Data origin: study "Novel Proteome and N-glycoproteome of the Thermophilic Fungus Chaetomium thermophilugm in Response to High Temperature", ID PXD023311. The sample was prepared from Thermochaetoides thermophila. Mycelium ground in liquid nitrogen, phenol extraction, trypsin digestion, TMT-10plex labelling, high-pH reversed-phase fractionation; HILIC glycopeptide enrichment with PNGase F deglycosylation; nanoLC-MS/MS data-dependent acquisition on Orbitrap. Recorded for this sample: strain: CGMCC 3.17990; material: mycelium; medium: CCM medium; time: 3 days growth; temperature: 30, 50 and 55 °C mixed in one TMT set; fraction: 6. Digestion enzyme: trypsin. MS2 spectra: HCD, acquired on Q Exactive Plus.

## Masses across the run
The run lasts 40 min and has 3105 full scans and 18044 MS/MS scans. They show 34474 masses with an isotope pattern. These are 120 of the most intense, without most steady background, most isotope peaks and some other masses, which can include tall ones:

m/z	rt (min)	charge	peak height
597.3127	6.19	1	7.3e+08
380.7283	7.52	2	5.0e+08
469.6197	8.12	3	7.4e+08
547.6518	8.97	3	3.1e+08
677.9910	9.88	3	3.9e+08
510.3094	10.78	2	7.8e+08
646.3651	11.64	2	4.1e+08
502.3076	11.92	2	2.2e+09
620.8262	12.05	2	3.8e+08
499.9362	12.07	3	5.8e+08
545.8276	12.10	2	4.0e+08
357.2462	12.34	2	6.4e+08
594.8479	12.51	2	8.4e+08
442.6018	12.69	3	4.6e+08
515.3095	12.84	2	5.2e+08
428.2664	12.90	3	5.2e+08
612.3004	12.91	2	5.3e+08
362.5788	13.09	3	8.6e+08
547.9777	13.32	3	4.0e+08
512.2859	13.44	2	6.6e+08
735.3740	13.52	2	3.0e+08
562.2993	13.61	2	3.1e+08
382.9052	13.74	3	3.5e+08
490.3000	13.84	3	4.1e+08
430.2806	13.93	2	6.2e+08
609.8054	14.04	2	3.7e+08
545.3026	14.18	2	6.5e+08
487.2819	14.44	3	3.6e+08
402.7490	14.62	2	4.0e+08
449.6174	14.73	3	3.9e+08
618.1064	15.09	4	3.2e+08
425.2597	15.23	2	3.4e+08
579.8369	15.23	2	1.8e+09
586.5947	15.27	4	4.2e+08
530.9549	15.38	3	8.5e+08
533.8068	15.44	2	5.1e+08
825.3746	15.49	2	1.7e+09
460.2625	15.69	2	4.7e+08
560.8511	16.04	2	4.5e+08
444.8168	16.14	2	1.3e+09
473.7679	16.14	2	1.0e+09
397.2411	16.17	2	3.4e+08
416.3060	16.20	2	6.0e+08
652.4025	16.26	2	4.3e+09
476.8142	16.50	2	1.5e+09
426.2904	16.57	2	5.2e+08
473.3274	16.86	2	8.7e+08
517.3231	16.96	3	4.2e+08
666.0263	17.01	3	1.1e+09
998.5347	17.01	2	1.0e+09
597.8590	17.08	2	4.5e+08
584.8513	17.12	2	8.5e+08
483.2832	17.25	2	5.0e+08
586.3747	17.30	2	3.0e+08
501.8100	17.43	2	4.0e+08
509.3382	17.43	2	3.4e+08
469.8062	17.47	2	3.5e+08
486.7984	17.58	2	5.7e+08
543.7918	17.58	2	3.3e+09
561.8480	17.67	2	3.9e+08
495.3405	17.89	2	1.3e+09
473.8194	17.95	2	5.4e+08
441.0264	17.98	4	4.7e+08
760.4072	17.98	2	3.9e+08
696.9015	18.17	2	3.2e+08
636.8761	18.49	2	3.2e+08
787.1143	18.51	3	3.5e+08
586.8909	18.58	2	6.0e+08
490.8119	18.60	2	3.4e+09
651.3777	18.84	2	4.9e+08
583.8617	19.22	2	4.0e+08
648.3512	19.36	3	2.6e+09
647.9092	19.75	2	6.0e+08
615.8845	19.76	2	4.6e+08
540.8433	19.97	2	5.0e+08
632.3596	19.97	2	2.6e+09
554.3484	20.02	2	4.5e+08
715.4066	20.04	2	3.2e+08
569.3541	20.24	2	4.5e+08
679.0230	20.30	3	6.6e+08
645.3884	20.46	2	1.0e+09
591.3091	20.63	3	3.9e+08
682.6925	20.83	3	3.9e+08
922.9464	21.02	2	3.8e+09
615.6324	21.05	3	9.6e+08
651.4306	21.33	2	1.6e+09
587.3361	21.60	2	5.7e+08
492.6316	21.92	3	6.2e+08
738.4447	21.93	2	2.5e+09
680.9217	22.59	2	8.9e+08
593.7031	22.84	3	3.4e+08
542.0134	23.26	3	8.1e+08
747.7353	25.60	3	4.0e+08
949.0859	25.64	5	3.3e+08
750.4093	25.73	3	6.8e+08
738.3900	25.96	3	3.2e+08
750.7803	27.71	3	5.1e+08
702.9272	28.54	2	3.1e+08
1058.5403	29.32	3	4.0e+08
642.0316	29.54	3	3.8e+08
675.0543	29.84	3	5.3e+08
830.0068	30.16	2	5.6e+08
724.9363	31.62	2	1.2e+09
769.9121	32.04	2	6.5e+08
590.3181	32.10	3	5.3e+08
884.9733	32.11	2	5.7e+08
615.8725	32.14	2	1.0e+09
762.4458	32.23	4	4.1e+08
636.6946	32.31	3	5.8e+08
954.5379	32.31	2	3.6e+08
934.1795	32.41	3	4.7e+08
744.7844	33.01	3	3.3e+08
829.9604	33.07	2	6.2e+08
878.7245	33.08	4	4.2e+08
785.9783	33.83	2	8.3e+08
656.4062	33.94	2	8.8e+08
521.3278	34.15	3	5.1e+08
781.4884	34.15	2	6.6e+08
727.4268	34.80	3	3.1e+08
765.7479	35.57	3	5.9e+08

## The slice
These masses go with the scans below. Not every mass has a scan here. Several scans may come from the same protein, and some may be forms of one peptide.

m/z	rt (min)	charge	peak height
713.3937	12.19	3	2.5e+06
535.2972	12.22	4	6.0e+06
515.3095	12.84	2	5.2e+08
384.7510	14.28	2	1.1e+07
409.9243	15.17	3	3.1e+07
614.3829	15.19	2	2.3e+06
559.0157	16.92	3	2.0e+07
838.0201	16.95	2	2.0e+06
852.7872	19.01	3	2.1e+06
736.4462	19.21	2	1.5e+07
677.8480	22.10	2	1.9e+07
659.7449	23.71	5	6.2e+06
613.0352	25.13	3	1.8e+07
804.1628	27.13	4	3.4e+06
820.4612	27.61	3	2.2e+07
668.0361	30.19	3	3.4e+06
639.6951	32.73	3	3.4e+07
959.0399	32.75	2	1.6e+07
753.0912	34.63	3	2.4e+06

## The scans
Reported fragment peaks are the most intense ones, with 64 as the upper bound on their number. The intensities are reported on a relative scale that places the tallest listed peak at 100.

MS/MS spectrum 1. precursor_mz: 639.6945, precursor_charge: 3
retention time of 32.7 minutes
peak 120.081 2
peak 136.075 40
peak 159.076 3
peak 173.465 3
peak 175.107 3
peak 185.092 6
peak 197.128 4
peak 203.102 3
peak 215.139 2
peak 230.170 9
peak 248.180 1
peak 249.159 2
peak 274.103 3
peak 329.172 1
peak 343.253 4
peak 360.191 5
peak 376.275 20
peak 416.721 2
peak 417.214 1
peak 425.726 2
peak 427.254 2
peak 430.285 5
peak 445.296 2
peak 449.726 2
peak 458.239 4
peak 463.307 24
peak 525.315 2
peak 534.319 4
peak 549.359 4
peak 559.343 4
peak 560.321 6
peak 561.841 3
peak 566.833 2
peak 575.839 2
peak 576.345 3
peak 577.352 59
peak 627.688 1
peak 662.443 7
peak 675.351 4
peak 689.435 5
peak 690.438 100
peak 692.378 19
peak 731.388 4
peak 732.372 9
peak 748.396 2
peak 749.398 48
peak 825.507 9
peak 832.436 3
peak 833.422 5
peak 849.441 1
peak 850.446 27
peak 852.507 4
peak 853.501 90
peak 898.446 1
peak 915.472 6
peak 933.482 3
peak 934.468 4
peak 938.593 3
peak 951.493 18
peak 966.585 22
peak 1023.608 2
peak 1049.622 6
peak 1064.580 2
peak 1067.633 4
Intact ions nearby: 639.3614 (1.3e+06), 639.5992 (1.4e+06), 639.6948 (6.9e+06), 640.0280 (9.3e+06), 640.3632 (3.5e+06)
Matched peaks:
y1 +K[+229.1629]	376.275
y2 +S	463.307
y4 +DN	692.378
y5 +G	749.398
y6 +T	850.446
y6^2	425.726
y7 +T	951.493
y8 +L	1064.580
b1 +[+229.1629]-L	343.253
b2 +S	430.285
b3 +F	577.352
b4 +L	690.438
b5 +Y	853.501
b6 +L	966.585
b7 +T	1067.633
y2-H2O	445.296
y3-NH3	560.321
y4-NH3	675.351
y5-H2O	731.388
y5-NH3	732.372
y6-H2O	832.436
y6-NH3	833.422
y6-H2O^2	416.721
y6-NH3^2	417.214
y7-H2O	933.482
y7-NH3	934.468
b3-H2O	559.343
b7-H2O	1049.622
a3	549.359
a4	662.443
a5	825.507
a6	938.593
internal-TG	159.076
internal-TT-CO	175.107
internal-TT-H2O	185.092
internal-LT-H2O	197.128
internal-TT	203.102
internal-LT	215.139
internal-TGD	274.103
immonium F	120.081
immonium Y	136.075
intact tag	230.170
ID: [+229.1629]-LSFLYLTTGDNSK[+229.1629] (99%)
Protein: Coatomer subunit alpha (CTHT_0049000, G0SB59, Chaetomium thermophilum)

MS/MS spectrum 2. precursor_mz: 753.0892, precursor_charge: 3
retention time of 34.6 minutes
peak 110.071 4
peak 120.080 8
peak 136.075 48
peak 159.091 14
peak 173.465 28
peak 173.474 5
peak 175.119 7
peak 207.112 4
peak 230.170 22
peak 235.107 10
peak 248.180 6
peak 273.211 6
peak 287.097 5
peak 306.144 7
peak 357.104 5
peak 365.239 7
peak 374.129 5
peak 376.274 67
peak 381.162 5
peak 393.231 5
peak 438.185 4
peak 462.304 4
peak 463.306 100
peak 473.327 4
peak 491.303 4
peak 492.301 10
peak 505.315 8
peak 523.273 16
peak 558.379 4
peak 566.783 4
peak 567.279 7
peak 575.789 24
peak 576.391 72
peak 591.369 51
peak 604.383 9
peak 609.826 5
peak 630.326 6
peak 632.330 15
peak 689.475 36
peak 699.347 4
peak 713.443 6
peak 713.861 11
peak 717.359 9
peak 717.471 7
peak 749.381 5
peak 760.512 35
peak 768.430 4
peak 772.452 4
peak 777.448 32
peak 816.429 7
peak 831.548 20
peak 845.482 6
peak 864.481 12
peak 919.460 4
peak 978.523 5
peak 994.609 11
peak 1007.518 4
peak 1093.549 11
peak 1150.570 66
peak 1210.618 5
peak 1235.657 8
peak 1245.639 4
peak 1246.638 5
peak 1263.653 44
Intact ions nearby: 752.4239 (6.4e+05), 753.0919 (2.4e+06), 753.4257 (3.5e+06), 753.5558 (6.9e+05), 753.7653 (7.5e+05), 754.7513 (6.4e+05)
Matched peaks:
y1 +K[+229.1629]	376.274
y2 +S	463.306
y3 +L	576.391
y4 +L	689.475
y5 +A	760.512
y6 +A	831.548
y7 +Y	994.609
b1 +[+229.1629]-Y	393.231
b2 +V	492.301
b3 +V	591.369
b4 +W	777.448
b5 +S	864.481
b6 +N	978.523
b7 +D	1093.549
b8 +G	1150.570
b9 +L	1263.653
y3-H2O	558.379
b9-H2O	1245.639
b9-NH3	1246.638
a1	365.239
a9	1235.657
internal-YA-CO	207.112
internal-YA	235.107
internal-NDG	287.097
internal-YAA	306.144
internal-SNDG	374.129
immonium Y	136.075
immonium W	159.091
intact tag	230.170
ID: [+229.1629]-YVVWSNDGLYAALLSK[+229.1629] (99%)
Protein: Coatomer subunit alpha (CTHT_0049000, G0SB59, Chaetomium thermophilum)

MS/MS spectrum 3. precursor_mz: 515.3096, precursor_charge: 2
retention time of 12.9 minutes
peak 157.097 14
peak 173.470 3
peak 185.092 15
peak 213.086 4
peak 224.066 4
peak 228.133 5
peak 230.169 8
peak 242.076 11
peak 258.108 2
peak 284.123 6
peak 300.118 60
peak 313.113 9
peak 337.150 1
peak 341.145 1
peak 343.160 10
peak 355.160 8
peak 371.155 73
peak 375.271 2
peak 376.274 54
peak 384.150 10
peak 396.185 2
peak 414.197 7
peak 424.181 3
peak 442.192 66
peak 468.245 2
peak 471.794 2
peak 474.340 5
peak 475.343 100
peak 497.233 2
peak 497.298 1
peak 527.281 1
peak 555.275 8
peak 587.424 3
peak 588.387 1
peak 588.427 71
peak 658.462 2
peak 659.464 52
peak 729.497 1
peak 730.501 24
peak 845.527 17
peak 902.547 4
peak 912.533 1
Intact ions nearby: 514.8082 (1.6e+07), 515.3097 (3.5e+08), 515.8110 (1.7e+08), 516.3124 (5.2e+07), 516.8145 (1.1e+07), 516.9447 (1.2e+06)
Matched peaks: nothing assigned
ID: none found

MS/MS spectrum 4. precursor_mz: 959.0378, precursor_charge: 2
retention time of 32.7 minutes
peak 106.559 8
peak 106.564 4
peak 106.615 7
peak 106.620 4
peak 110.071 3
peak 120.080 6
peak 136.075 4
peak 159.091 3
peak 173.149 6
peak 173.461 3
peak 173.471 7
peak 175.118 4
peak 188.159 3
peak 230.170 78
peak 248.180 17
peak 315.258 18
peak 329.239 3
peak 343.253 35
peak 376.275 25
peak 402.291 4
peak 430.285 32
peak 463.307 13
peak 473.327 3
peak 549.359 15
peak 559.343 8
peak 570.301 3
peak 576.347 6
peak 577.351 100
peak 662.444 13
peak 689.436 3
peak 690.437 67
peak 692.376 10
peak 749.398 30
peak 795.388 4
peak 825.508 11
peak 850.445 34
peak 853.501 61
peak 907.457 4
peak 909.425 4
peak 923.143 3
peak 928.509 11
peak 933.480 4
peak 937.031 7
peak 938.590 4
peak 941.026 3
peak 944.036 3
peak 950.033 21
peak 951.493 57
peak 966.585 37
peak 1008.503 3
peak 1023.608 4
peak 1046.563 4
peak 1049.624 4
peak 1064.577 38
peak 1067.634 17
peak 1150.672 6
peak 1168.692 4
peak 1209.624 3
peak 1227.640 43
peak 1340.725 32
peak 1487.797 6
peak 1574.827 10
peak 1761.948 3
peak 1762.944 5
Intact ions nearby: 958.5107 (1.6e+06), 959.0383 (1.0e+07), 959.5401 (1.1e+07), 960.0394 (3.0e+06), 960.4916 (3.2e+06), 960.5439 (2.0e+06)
The same neutral mass as scan 1, in a different charge state and at about the same time. The peaks in common include that scan's b7, y1, y2, y4, y5, y6, y7 and y8.
Matched peaks:
y1 +K[+229.1629]	376.275
y2 +S	463.307
y4 +DN	692.376
y5 +G	749.398
y6 +T	850.445
y7 +T	951.493
y8 +L	1064.577
y9 +Y	1227.640
y11 +FL	1487.797
y12 +S	1574.827
b1 +[+229.1629]-L	343.253
b2 +S	430.285
b3 +F	577.351
b4 +L	690.437
b5 +Y	853.501
b6 +L	966.585
b7 +T	1067.634
b10 +TGD	1340.725
y7-H2O	933.480
y8-H2O	1046.563
y9-H2O	1209.624
b3-H2O	559.343
b7-H2O	1049.624
b8-H2O	1150.672
a1	315.258
a2	402.291
a3	549.359
a4	662.444
a5	825.508
a6	938.590
parent-H2O^2	950.033
immonium F	120.080
immonium Y	136.075
intact tag	230.170
ID: [+229.1629]-LSFLYLTTGDNSK[+229.1629] (99%)
Protein: Coatomer subunit alpha (CTHT_0049000, G0SB59, Chaetomium thermophilum)

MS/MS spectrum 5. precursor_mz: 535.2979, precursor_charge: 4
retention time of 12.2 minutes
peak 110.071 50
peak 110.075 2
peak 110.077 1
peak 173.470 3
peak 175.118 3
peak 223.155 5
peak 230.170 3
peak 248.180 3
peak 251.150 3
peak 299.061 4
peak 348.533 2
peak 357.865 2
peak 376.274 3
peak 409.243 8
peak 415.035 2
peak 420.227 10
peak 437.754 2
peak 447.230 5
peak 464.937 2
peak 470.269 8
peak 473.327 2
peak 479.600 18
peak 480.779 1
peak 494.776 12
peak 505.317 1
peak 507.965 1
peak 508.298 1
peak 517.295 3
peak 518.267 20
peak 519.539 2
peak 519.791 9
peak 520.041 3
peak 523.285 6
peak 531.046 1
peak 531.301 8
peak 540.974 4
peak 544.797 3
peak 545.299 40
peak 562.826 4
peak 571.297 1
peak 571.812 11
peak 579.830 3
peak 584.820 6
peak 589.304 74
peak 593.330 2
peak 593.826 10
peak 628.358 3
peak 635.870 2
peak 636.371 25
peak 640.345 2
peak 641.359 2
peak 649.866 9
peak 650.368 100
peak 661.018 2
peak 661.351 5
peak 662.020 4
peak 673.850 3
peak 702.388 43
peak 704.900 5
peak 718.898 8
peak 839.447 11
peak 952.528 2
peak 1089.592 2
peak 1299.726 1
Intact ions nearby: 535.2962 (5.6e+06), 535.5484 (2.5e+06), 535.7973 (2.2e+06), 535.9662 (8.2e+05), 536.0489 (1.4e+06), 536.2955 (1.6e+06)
Matched peaks:
y1 +R	175.118
y4 +SQG	447.230
y5 +A	518.267
y6 +A	589.304
y7 +I	702.388
y8 +H	839.447
y8^2	420.227
y9 +L	952.528
y13^2	661.351
b3^2 +[+229.1629]-DK[+229.1629]D	409.243
b4^2 +G	437.754
b5^2 +N	494.776
b6 +T	1089.592
b6^2	545.299
b7^2 +P	593.826
b8 +L	1299.726
b8^2	650.368
b9^2 +H	718.898
b9^3	479.600
b10^3 +I	517.295
b11^3 +A	540.974
y6-H2O	571.297
b7-H2O^2	584.820
b8-H2O^2	641.359
parent-NH3^4	531.046
internal-LH-CO	223.155
internal-LH	251.150
immonium H	110.071
intact tag	230.170
ID: [+229.1629]-DK[+229.1629]DGNTPLHIAASQGR (99%)
Protein: Putative oxysterol-binding protein (CTHT_0014900, G0S1U9, Chaetomium thermophilum)

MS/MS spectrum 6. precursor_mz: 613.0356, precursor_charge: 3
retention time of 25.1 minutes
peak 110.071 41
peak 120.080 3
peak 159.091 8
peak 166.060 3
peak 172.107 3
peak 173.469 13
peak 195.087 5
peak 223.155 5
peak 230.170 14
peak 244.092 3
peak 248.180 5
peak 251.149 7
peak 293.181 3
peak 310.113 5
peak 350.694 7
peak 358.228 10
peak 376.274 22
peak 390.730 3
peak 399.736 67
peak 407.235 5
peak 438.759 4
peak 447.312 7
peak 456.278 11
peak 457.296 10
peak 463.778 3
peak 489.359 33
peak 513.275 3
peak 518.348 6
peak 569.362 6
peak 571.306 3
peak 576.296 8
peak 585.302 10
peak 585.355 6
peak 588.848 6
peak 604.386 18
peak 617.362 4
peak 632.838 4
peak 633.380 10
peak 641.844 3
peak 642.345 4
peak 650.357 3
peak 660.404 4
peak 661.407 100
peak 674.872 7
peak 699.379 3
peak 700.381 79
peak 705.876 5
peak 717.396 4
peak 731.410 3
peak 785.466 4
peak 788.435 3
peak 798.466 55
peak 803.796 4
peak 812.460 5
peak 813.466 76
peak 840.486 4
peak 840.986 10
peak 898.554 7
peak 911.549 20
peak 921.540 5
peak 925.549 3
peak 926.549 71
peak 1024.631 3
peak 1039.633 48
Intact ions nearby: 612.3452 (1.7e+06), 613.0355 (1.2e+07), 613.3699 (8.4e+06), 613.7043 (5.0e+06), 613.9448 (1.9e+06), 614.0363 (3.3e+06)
Matched peaks:
y1 +K[+229.1629]	376.274
y2 +L	489.359
y3 +D	604.386
y4 +G	661.407
y5 +H	798.466
y5^2	399.736
y6 +L	911.549
y6^2	456.278
y7 +I	1024.631
y8^2 +L	569.362
b1 +[+229.1629]-Q	358.228
b2 +V	457.296
b3 +Q	585.355
b4 +D	700.381
b5 +L	813.466
b6 +I	926.549
b7 +L	1039.633
b8^2 +H	588.848
b9^2 +G	617.362
b10^2 +D	674.872
b11^2 +L	731.410
y5-H2O^2	390.730
a5	785.466
a6	898.554
internal-HG	195.087
internal-LH-CO	223.155
internal-QD	244.092
internal-LH	251.149
internal-HGD	310.113
immonium H	110.071
intact tag	230.170
ID: [+229.1629]-QVQDLILHGDLK[+229.1629] (99%)
Protein: Putative oxysterol-binding protein (CTHT_0014900, G0S1U9, Chaetomium thermophilum)

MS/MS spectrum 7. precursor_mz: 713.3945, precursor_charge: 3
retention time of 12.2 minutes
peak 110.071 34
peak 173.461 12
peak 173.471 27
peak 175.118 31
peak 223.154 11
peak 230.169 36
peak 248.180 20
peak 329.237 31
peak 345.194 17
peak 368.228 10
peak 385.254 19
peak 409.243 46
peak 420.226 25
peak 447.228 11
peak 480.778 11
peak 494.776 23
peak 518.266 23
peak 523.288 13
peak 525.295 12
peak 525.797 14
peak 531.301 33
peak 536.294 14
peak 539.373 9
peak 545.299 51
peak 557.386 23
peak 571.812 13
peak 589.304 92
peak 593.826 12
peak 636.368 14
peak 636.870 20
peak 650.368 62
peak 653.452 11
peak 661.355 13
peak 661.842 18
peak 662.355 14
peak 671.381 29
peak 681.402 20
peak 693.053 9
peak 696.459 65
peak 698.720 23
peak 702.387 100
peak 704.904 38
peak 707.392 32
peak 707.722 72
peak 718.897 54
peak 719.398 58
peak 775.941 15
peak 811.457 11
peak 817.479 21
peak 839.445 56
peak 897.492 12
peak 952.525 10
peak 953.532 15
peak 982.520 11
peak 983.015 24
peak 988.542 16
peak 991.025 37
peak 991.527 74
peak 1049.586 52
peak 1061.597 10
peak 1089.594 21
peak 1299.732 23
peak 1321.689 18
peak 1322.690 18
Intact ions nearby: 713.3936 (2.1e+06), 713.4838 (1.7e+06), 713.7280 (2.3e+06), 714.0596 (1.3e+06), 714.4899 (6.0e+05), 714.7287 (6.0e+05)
Same neutral mass as scan 5, at another charge and at about the same time. Recurring here: scan 5's y4, y5, y6, y7, y8, y8^2, y9 and y13^2.
Matched peaks:
y1 +R	175.118
y4 +SQG	447.228
y5 +A	518.266
y6 +A	589.304
y7 +I	702.387
y8 +H	839.445
y8^2	420.226
y9 +L	952.525
y10 +P	1049.586
y10^2	525.295
y13 +GNT	1321.689
y13^2	661.355
y15^2 +K[+229.1629]D	897.492
b1 +[+229.1629]-D	345.194
b3 +K[+229.1629]D	817.479
b3^2	409.243
b5 +GN	988.542
b5^2	494.776
b6 +T	1089.594
b6^2	545.299
b7^2 +P	593.826
b8 +L	1299.732
b8^2	650.368
b9^2 +H	718.897
b6-H2O^2	536.294
a6	1061.597
parent-H2O^3	707.392
parent-NH3^3	707.722
immonium H	110.071
intact tag	230.169
y10^2 M+1	525.797
b9^2 M+1	719.398
y13 M+1	1322.690
ID: [+229.1629]-DK[+229.1629]DGNTPLHIAASQGR (99%)
Protein: Putative oxysterol-binding protein (CTHT_0014900, G0S1U9, Chaetomium thermophilum)

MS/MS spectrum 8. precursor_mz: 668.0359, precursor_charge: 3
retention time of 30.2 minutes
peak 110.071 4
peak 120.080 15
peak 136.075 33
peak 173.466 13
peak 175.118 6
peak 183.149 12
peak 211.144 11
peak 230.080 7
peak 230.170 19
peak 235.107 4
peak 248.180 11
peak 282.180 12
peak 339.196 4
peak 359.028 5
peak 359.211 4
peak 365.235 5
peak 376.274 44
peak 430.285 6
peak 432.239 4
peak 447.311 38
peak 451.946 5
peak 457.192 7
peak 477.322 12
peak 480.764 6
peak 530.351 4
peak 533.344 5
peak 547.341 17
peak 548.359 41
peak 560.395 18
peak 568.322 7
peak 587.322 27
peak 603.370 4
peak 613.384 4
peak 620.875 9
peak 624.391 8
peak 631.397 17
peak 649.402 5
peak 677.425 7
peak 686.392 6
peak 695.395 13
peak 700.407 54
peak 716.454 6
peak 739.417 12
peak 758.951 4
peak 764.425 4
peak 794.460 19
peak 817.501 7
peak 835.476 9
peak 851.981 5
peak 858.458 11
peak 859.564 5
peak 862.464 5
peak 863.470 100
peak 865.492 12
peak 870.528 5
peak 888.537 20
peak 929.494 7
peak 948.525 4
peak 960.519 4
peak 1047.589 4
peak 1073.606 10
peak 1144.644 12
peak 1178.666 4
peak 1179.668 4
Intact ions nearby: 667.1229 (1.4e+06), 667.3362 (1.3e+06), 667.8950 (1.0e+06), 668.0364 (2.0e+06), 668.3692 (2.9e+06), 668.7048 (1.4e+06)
Matched peaks:
y1 +K[+229.1629]	376.274
y2 +A	447.311
y3 +T	548.359
y4 +M[+15.9949]	695.395
y5 +Y	858.458
y6 +A	929.494
b1 +[+229.1629]-E	359.211
b3 +ID	587.322
b4 +L	700.407
b5 +Y	863.470
b6 +P	960.519
b7 +L	1073.606
b8 +A	1144.644
y2-NH3	430.285
y3-H2O	530.351
y4-CH4SO	631.397
y4-H2O^2	339.196
y5-CH4SO	794.460
y6-CH4SO	865.492
a5	835.476
internal-PL-CO	183.149
internal-PL	211.144
internal-AY	235.107
internal-PLA	282.180
immonium Y	136.075
intact tag	230.170
ID: [+229.1629]-EIDLYPLAYM[+15.9949]TAK[+229.1629] (99%)
Protein: Coatomer subunit alpha (CTHT_0049000, G0SB59, Chaetomium thermophilum)

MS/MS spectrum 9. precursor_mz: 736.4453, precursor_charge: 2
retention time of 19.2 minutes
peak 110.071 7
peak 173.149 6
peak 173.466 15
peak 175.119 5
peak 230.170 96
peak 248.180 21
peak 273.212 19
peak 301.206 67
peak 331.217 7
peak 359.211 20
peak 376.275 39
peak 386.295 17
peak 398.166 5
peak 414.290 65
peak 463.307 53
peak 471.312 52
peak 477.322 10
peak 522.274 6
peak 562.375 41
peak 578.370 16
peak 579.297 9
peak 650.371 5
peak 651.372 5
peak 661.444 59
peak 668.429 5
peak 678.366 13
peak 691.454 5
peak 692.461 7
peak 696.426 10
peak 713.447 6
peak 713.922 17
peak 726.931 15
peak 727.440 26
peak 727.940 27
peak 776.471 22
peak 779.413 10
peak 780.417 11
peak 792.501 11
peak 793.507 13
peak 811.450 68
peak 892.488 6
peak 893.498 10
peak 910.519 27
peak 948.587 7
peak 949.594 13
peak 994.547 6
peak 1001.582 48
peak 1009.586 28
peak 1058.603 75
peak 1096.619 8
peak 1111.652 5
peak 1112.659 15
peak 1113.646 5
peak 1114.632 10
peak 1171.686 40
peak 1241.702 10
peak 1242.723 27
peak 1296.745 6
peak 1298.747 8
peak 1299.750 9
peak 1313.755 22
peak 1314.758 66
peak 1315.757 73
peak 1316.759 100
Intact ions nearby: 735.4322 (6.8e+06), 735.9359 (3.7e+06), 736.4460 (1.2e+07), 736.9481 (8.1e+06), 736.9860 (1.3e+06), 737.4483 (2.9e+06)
Matched peaks:
y1 +K[+229.1629]	376.275
y2 +S	463.307
y3 +V	562.375
y4 +V	661.444
y5 +D	776.471
y7 +PQ	1001.582
y8 +G	1058.603
y9 +L	1171.686
b1 +[+229.1629]-A	301.206
b2 +L	414.290
b3 +G	471.312
b5 +PQ	696.426
b6 +D	811.450
b7 +V	910.519
b8 +V	1009.586
b9 +S	1096.619
b7-NH3	893.498
a1	273.212
a2	386.295
a5	668.429
parent-H2O^2	727.440
parent-NH3^2	727.940
internal-GPQD	398.166
intact tag	230.170
ID: [+229.1629]-ALGPQDVVSK[+229.1629] (99%)
Protein: Coatomer subunit alpha (CTHT_0049000, G0SB59, Chaetomium thermophilum)
Likely interfering peptide: [+229.1629]-EYGVTITTK[+229.1629] (2+, m/z 735.43): y2 477.322, b2 522.274, y3 578.370, b3 579.297, b4 678.366, y4 691.454, b5 779.413, y5 792.501, y7 948.587, y8 1111.652

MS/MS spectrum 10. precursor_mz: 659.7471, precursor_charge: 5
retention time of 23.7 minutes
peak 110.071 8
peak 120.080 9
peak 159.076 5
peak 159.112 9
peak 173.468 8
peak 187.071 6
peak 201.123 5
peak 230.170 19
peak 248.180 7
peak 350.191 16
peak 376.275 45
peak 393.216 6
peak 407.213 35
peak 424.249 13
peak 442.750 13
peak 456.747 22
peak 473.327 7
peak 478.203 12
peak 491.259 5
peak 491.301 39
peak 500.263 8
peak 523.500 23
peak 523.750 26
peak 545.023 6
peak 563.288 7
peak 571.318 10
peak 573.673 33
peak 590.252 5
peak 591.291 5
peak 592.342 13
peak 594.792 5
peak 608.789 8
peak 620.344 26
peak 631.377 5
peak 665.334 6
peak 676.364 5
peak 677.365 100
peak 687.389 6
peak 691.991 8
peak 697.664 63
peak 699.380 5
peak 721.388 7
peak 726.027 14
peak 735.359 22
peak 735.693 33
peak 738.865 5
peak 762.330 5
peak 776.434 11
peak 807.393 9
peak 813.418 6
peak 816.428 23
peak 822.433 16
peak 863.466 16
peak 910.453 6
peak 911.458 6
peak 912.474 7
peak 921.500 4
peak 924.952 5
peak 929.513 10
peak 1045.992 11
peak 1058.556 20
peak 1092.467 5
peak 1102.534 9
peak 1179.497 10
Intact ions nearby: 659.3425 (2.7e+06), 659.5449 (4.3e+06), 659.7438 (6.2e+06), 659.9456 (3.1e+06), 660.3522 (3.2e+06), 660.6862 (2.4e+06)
Matched peaks:
y1 +K[+229.1629]	376.275
y2 +D	491.301
y3 +E	620.344
y4 +G	677.365
y5 +V	776.434
y6 +S	863.466
b2 +[+229.1629]-GH	424.249
b3 +F	571.318
b4 +Q	699.380
b4^2	350.191
b5 +N	813.418
b5^2	407.213
b6^2 +V	456.747
b7^2 +S	500.263
b9^2 +GC[+57.0215]	608.789
b10^2 +L	665.334
b11^2 +F	738.865
b12^2 +H	807.393
b16^2	1045.992
b16^3	697.664
b17^2 +L	1102.534
b17^3	735.359
b7-H2O^2	491.259
internal-GE-CO	159.076
internal-GE	187.071
internal-LS	201.123
internal-PHQD	478.203
internal-PHQDL	591.291
immonium H	110.071
immonium F	120.080
intact tag	230.170
b17^3 M+1	735.693
ID: [+229.1629]-GHFQNVSGC[+57.0215]LFHPHQDLILSVGEDK[+229.1629] picked at isotope +2 (99%)
Protein: Coatomer subunit alpha (CTHT_0049000, G0SB59, Chaetomium thermophilum)

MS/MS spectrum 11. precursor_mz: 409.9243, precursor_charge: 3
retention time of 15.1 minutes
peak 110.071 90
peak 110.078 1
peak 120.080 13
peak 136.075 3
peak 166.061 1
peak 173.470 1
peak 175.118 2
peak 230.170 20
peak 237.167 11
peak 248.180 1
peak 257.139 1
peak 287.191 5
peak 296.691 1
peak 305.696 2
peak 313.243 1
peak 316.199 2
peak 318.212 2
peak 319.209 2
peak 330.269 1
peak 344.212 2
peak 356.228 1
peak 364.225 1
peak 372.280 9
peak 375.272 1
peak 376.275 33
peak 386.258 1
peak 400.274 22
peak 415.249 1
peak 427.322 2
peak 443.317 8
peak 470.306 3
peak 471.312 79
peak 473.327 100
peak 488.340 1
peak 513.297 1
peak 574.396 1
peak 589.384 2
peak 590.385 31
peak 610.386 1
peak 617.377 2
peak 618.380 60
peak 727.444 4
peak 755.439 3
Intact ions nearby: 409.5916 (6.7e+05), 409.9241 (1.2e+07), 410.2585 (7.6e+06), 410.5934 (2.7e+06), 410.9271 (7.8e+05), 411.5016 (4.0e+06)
Matched peaks:
y1 +K[+229.1629]	376.275
y2 +P	473.327
y2^2	237.167
y3 +H	610.386
y3^2	305.696
b1 +[+229.1629]-G	287.191
b2 +I	400.274
b3 +A	471.312
b4 +F	618.380
b5 +H	755.439
a2	372.280
a3	443.317
a4	590.385
a5	727.444
immonium H	110.071
immonium F	120.080
intact tag	230.170
ID: [+229.1629]-GIAFHPK[+229.1629] (99%)
Protein: Coatomer subunit alpha (CTHT_0049000, G0SB59, Chaetomium thermophilum)

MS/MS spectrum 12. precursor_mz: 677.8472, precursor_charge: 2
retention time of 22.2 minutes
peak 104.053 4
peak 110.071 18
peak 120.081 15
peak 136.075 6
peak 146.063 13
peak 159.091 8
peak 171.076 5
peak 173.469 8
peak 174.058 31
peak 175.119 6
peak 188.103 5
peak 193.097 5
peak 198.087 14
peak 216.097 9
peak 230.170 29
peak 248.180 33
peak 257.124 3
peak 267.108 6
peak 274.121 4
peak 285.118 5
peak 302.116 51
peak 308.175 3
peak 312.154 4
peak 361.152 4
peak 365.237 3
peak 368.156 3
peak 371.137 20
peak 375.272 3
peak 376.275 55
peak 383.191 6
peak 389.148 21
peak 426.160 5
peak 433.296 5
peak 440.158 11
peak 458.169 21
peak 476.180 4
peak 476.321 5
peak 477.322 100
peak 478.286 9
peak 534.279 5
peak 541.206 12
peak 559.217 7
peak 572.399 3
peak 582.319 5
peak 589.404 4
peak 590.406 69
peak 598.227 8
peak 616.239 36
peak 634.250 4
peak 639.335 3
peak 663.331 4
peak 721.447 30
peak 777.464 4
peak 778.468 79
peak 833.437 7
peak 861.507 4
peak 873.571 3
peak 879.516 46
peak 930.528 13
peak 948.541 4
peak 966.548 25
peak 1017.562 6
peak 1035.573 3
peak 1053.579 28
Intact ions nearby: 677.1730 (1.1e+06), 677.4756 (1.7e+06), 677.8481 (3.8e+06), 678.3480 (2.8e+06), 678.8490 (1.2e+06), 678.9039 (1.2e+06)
Matched peaks:
y1 +K[+229.1629]	376.275
y2 +T	477.322
y3 +L	590.406
y4 +M	721.447
y5 +G	778.468
y6 +T	879.516
y7 +S	966.548
y8 +S	1053.579
b1 +[+42.0106]-M	174.058
b2 +Q	302.116
b3 +S	389.148
b4 +S	476.180
b6 +TG	634.250
y3-H2O	572.399
y6-H2O	861.507
y7-H2O	948.541
y8-H2O	1035.573
y9-H2O^2	582.319
b3-H2O	371.137
b4-H2O	458.169
b5-H2O	559.217
b6-H2O	616.239
a1	146.063
a2	274.121
a3	361.152
internal-QS-CO	188.103
internal-QS-H2O	198.087
internal-QS	216.097
immonium M	104.053
intact tag	230.170
ID: [+42.0106]-MQSSTGMLTK[+229.1629] (99%)
Protein: Coatomer subunit alpha (CTHT_0049000, G0SB59, Chaetomium thermophilum)

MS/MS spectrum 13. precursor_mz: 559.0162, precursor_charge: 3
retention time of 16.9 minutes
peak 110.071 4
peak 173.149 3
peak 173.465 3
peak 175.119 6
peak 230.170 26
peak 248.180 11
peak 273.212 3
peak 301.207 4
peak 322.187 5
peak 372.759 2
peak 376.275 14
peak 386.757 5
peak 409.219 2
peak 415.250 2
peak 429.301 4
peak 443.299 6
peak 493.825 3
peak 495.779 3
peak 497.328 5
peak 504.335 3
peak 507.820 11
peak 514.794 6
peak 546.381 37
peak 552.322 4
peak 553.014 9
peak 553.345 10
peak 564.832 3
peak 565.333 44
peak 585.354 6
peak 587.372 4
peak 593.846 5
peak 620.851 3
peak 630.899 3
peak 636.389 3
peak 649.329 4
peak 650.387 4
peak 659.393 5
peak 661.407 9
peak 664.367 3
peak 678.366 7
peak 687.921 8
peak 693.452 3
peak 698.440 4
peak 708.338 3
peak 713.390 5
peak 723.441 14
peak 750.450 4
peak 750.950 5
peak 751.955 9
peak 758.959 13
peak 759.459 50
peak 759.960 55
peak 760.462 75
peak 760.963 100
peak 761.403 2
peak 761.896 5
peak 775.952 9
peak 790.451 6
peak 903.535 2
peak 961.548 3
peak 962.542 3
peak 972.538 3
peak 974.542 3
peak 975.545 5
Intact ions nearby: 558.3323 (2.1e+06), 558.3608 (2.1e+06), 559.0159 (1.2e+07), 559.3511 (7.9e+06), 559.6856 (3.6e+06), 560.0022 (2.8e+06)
Matched peaks:
y1 +K[+229.1629]	376.275
y3 +GL	546.381
y4 +D	661.407
y5 +E	790.451
y6 +L	903.535
y7^2 +K[+229.1629]	630.899
y8^2 +N	687.921
b1 +[+229.1629]-A	301.207
b2 +N	415.250
b3^2 +K[+229.1629]	386.757
b4^2 +L	443.299
b5^2 +E	507.820
b6^2 +D	565.333
b7^2 +G	593.846
b8^2 +L	650.387
a1	273.212
parent-H2O^3	553.014
parent-NH3^3	553.345
intact tag	230.170
ID: [+229.1629]-ANK[+229.1629]LEDGLK[+229.1629] (99%)
Protein: Coatomer subunit alpha (CTHT_0049000, G0SB59, Chaetomium thermophilum)

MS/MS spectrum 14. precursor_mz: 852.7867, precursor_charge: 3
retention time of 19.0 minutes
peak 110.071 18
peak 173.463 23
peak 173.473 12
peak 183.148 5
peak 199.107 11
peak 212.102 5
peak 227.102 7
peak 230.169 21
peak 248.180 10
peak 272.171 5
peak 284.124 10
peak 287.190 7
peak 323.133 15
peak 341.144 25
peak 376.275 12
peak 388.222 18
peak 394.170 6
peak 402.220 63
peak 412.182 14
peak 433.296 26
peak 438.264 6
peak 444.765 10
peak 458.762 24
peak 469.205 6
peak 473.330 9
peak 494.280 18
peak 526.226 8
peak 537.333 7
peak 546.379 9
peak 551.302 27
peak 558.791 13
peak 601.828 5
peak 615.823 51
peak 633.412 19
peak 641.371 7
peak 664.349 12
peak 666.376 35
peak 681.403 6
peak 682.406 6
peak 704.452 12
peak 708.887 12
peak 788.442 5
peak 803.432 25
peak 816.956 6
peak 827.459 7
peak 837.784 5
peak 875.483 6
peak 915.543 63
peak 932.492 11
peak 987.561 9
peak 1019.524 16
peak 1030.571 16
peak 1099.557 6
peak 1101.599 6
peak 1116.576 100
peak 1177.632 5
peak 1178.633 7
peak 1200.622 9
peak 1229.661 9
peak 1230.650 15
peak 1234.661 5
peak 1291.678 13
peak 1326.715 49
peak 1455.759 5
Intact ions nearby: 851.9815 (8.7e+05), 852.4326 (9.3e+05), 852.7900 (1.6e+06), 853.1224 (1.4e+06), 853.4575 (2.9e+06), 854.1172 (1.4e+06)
Matched peaks:
y2 +PR	272.171
y6	641.371
y7 +F	788.442
y9 +GS	932.492
y10 +S	1019.524
y11 +P	1116.576
y11^2	558.791
y12 +L	1229.661
y13 +P	1326.715
y14 +E	1455.759
b2 +[+229.1629]-HA	438.264
b3 +V	537.333
b4 +E	666.376
b5 +H	803.432
b5^2	402.220
b6^2 +L	458.762
b7 +A	987.561
b7^2	494.280
b8 +N	1101.599
b8^2	551.302
b9 +E	1230.650
b9^2	615.823
b10^2 +P	664.349
y11-NH3	1099.557
internal-EP-CO	199.107
internal-EP	227.102
internal-NEP-H2O	323.133
internal-NEP	341.144
internal-ANEP	412.182
immonium H	110.071
intact tag	230.169
ID: [+229.1629]-HAVEHLANEPLPSGSFGLAQPR (99%)
Protein: Mitochondrial import inner membrane translocase subunit TIM54 (CTHT_0034980, G0S6N2, Chaetomium thermophilum)

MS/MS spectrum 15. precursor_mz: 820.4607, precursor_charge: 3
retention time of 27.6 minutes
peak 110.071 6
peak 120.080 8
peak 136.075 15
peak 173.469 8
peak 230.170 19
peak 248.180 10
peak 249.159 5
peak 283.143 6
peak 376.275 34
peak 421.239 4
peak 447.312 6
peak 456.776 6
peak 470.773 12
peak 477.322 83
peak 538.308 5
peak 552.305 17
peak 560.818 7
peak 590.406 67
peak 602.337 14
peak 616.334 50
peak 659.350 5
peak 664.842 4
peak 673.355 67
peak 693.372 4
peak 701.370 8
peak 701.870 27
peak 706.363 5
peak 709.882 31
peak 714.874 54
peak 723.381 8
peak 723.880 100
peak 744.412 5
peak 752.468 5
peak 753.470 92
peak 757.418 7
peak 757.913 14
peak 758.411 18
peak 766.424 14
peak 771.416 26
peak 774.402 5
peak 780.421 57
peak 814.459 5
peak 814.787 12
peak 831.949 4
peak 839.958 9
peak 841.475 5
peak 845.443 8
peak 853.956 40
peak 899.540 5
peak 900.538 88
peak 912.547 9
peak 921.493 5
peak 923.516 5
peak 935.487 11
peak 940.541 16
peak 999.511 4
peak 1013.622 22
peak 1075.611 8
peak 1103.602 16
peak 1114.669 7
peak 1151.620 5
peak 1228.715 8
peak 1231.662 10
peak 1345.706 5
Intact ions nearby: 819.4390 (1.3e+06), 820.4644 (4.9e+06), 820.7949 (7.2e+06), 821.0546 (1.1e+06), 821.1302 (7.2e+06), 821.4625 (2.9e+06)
Matched peaks:
y1 +K[+229.1629]	376.275
y2 +T	477.322
y3 +I	590.406
y4 +Y	753.470
y5 +F	900.538
y6 +L	1013.622
y7 +T	1114.669
y8 +N	1228.715
b6	841.475
b6^2	421.239
b7 +V	940.541
b7^2	470.773
b8 +Y	1103.602
b8^2	552.305
b9 +Q	1231.662
b9^2	616.334
b10 +N	1345.706
b10^2	673.355
b11^2 +T	723.880
b12^2 +L	780.421
b13^2 +F	853.956
b14^2 +Y	935.487
b7-NH3	923.516
b10-NH3^2	664.842
b11-H2O^2	714.874
b12-H2O^2	771.416
b13-NH3^2	845.443
a7	912.547
a8	1075.611
parent-H2O^3	814.459
parent-NH3^3	814.787
immonium F	120.080
immonium Y	136.075
intact tag	230.170
ID: [+229.1629]-ERPASAVYQNTLFYITK[+229.1629] (98%)
Protein: Coatomer subunit alpha (CTHT_0049000, G0SB59, Chaetomium thermophilum)

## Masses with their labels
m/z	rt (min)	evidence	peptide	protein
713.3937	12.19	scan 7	[+229.1629]-DK[+229.1629]DGNTPLHIAASQGR	Putative oxysterol-binding protein (G0S1U9)
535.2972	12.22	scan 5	[+229.1629]-DK[+229.1629]DGNTPLHIAASQGR	Putative oxysterol-binding protein (G0S1U9)
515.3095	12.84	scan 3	unknown	-
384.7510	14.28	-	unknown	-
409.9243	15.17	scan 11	[+229.1629]-GIAFHPK[+229.1629]	Coatomer subunit alpha (G0SB59)
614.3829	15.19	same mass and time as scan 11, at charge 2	[+229.1629]-GIAFHPK[+229.1629]	Coatomer subunit alpha (G0SB59)
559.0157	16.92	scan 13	[+229.1629]-ANK[+229.1629]LEDGLK[+229.1629]	Coatomer subunit alpha (G0SB59)
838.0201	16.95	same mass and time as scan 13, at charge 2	[+229.1629]-ANK[+229.1629]LEDGLK[+229.1629]	Coatomer subunit alpha (G0SB59)
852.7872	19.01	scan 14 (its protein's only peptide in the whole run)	[+229.1629]-HAVEHLANEPLPSGSFGLAQPR	Mitochondrial import inner membrane translocase subunit TIM54 (G0S6N2) (rests on one peptide)
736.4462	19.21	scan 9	[+229.1629]-ALGPQDVVSK[+229.1629]	Coatomer subunit alpha (G0SB59)
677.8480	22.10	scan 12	[+42.0106]-MQSSTGMLTK[+229.1629]	Coatomer subunit alpha (G0SB59)
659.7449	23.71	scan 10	[+229.1629]-GHFQNVSGC[+57.0215]LFHPHQDLILSVGEDK[+229.1629] picked at isotope +2	Coatomer subunit alpha (G0SB59)
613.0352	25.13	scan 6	[+229.1629]-QVQDLILHGDLK[+229.1629]	Putative oxysterol-binding protein (G0S1U9)
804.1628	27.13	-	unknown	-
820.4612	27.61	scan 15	[+229.1629]-ERPASAVYQNTLFYITK[+229.1629]	Coatomer subunit alpha (G0SB59)
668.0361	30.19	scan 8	[+229.1629]-EIDLYPLAYM[+15.9949]TAK[+229.1629]	Coatomer subunit alpha (G0SB59)
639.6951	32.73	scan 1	[+229.1629]-LSFLYLTTGDNSK[+229.1629]	Coatomer subunit alpha (G0SB59)
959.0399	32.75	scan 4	[+229.1629]-LSFLYLTTGDNSK[+229.1629]	Coatomer subunit alpha (G0SB59)
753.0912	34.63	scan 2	[+229.1629]-YVVWSNDGLYAALLSK[+229.1629]	Coatomer subunit alpha (G0SB59)

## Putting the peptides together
- Scans 1, 2, 4, 8, 9, 10, 11, 12, 13 and 15: 9 peptides of Coatomer subunit alpha (CTHT_0049000, G0SB59, Chaetomium thermophilum). These scans cover residues 1-10, 20-26, 252-276, 327-343, 500-515, 710-722, 758-770, 1006-1014 and 1059-1068 of its 1212 residues.
- Scans 5, 6 and 7: 2 peptides of Putative oxysterol-binding protein (CTHT_0014900, G0S1U9, Chaetomium thermophilum). These scans cover residues 187-202 and 254-265 of its 1244 residues.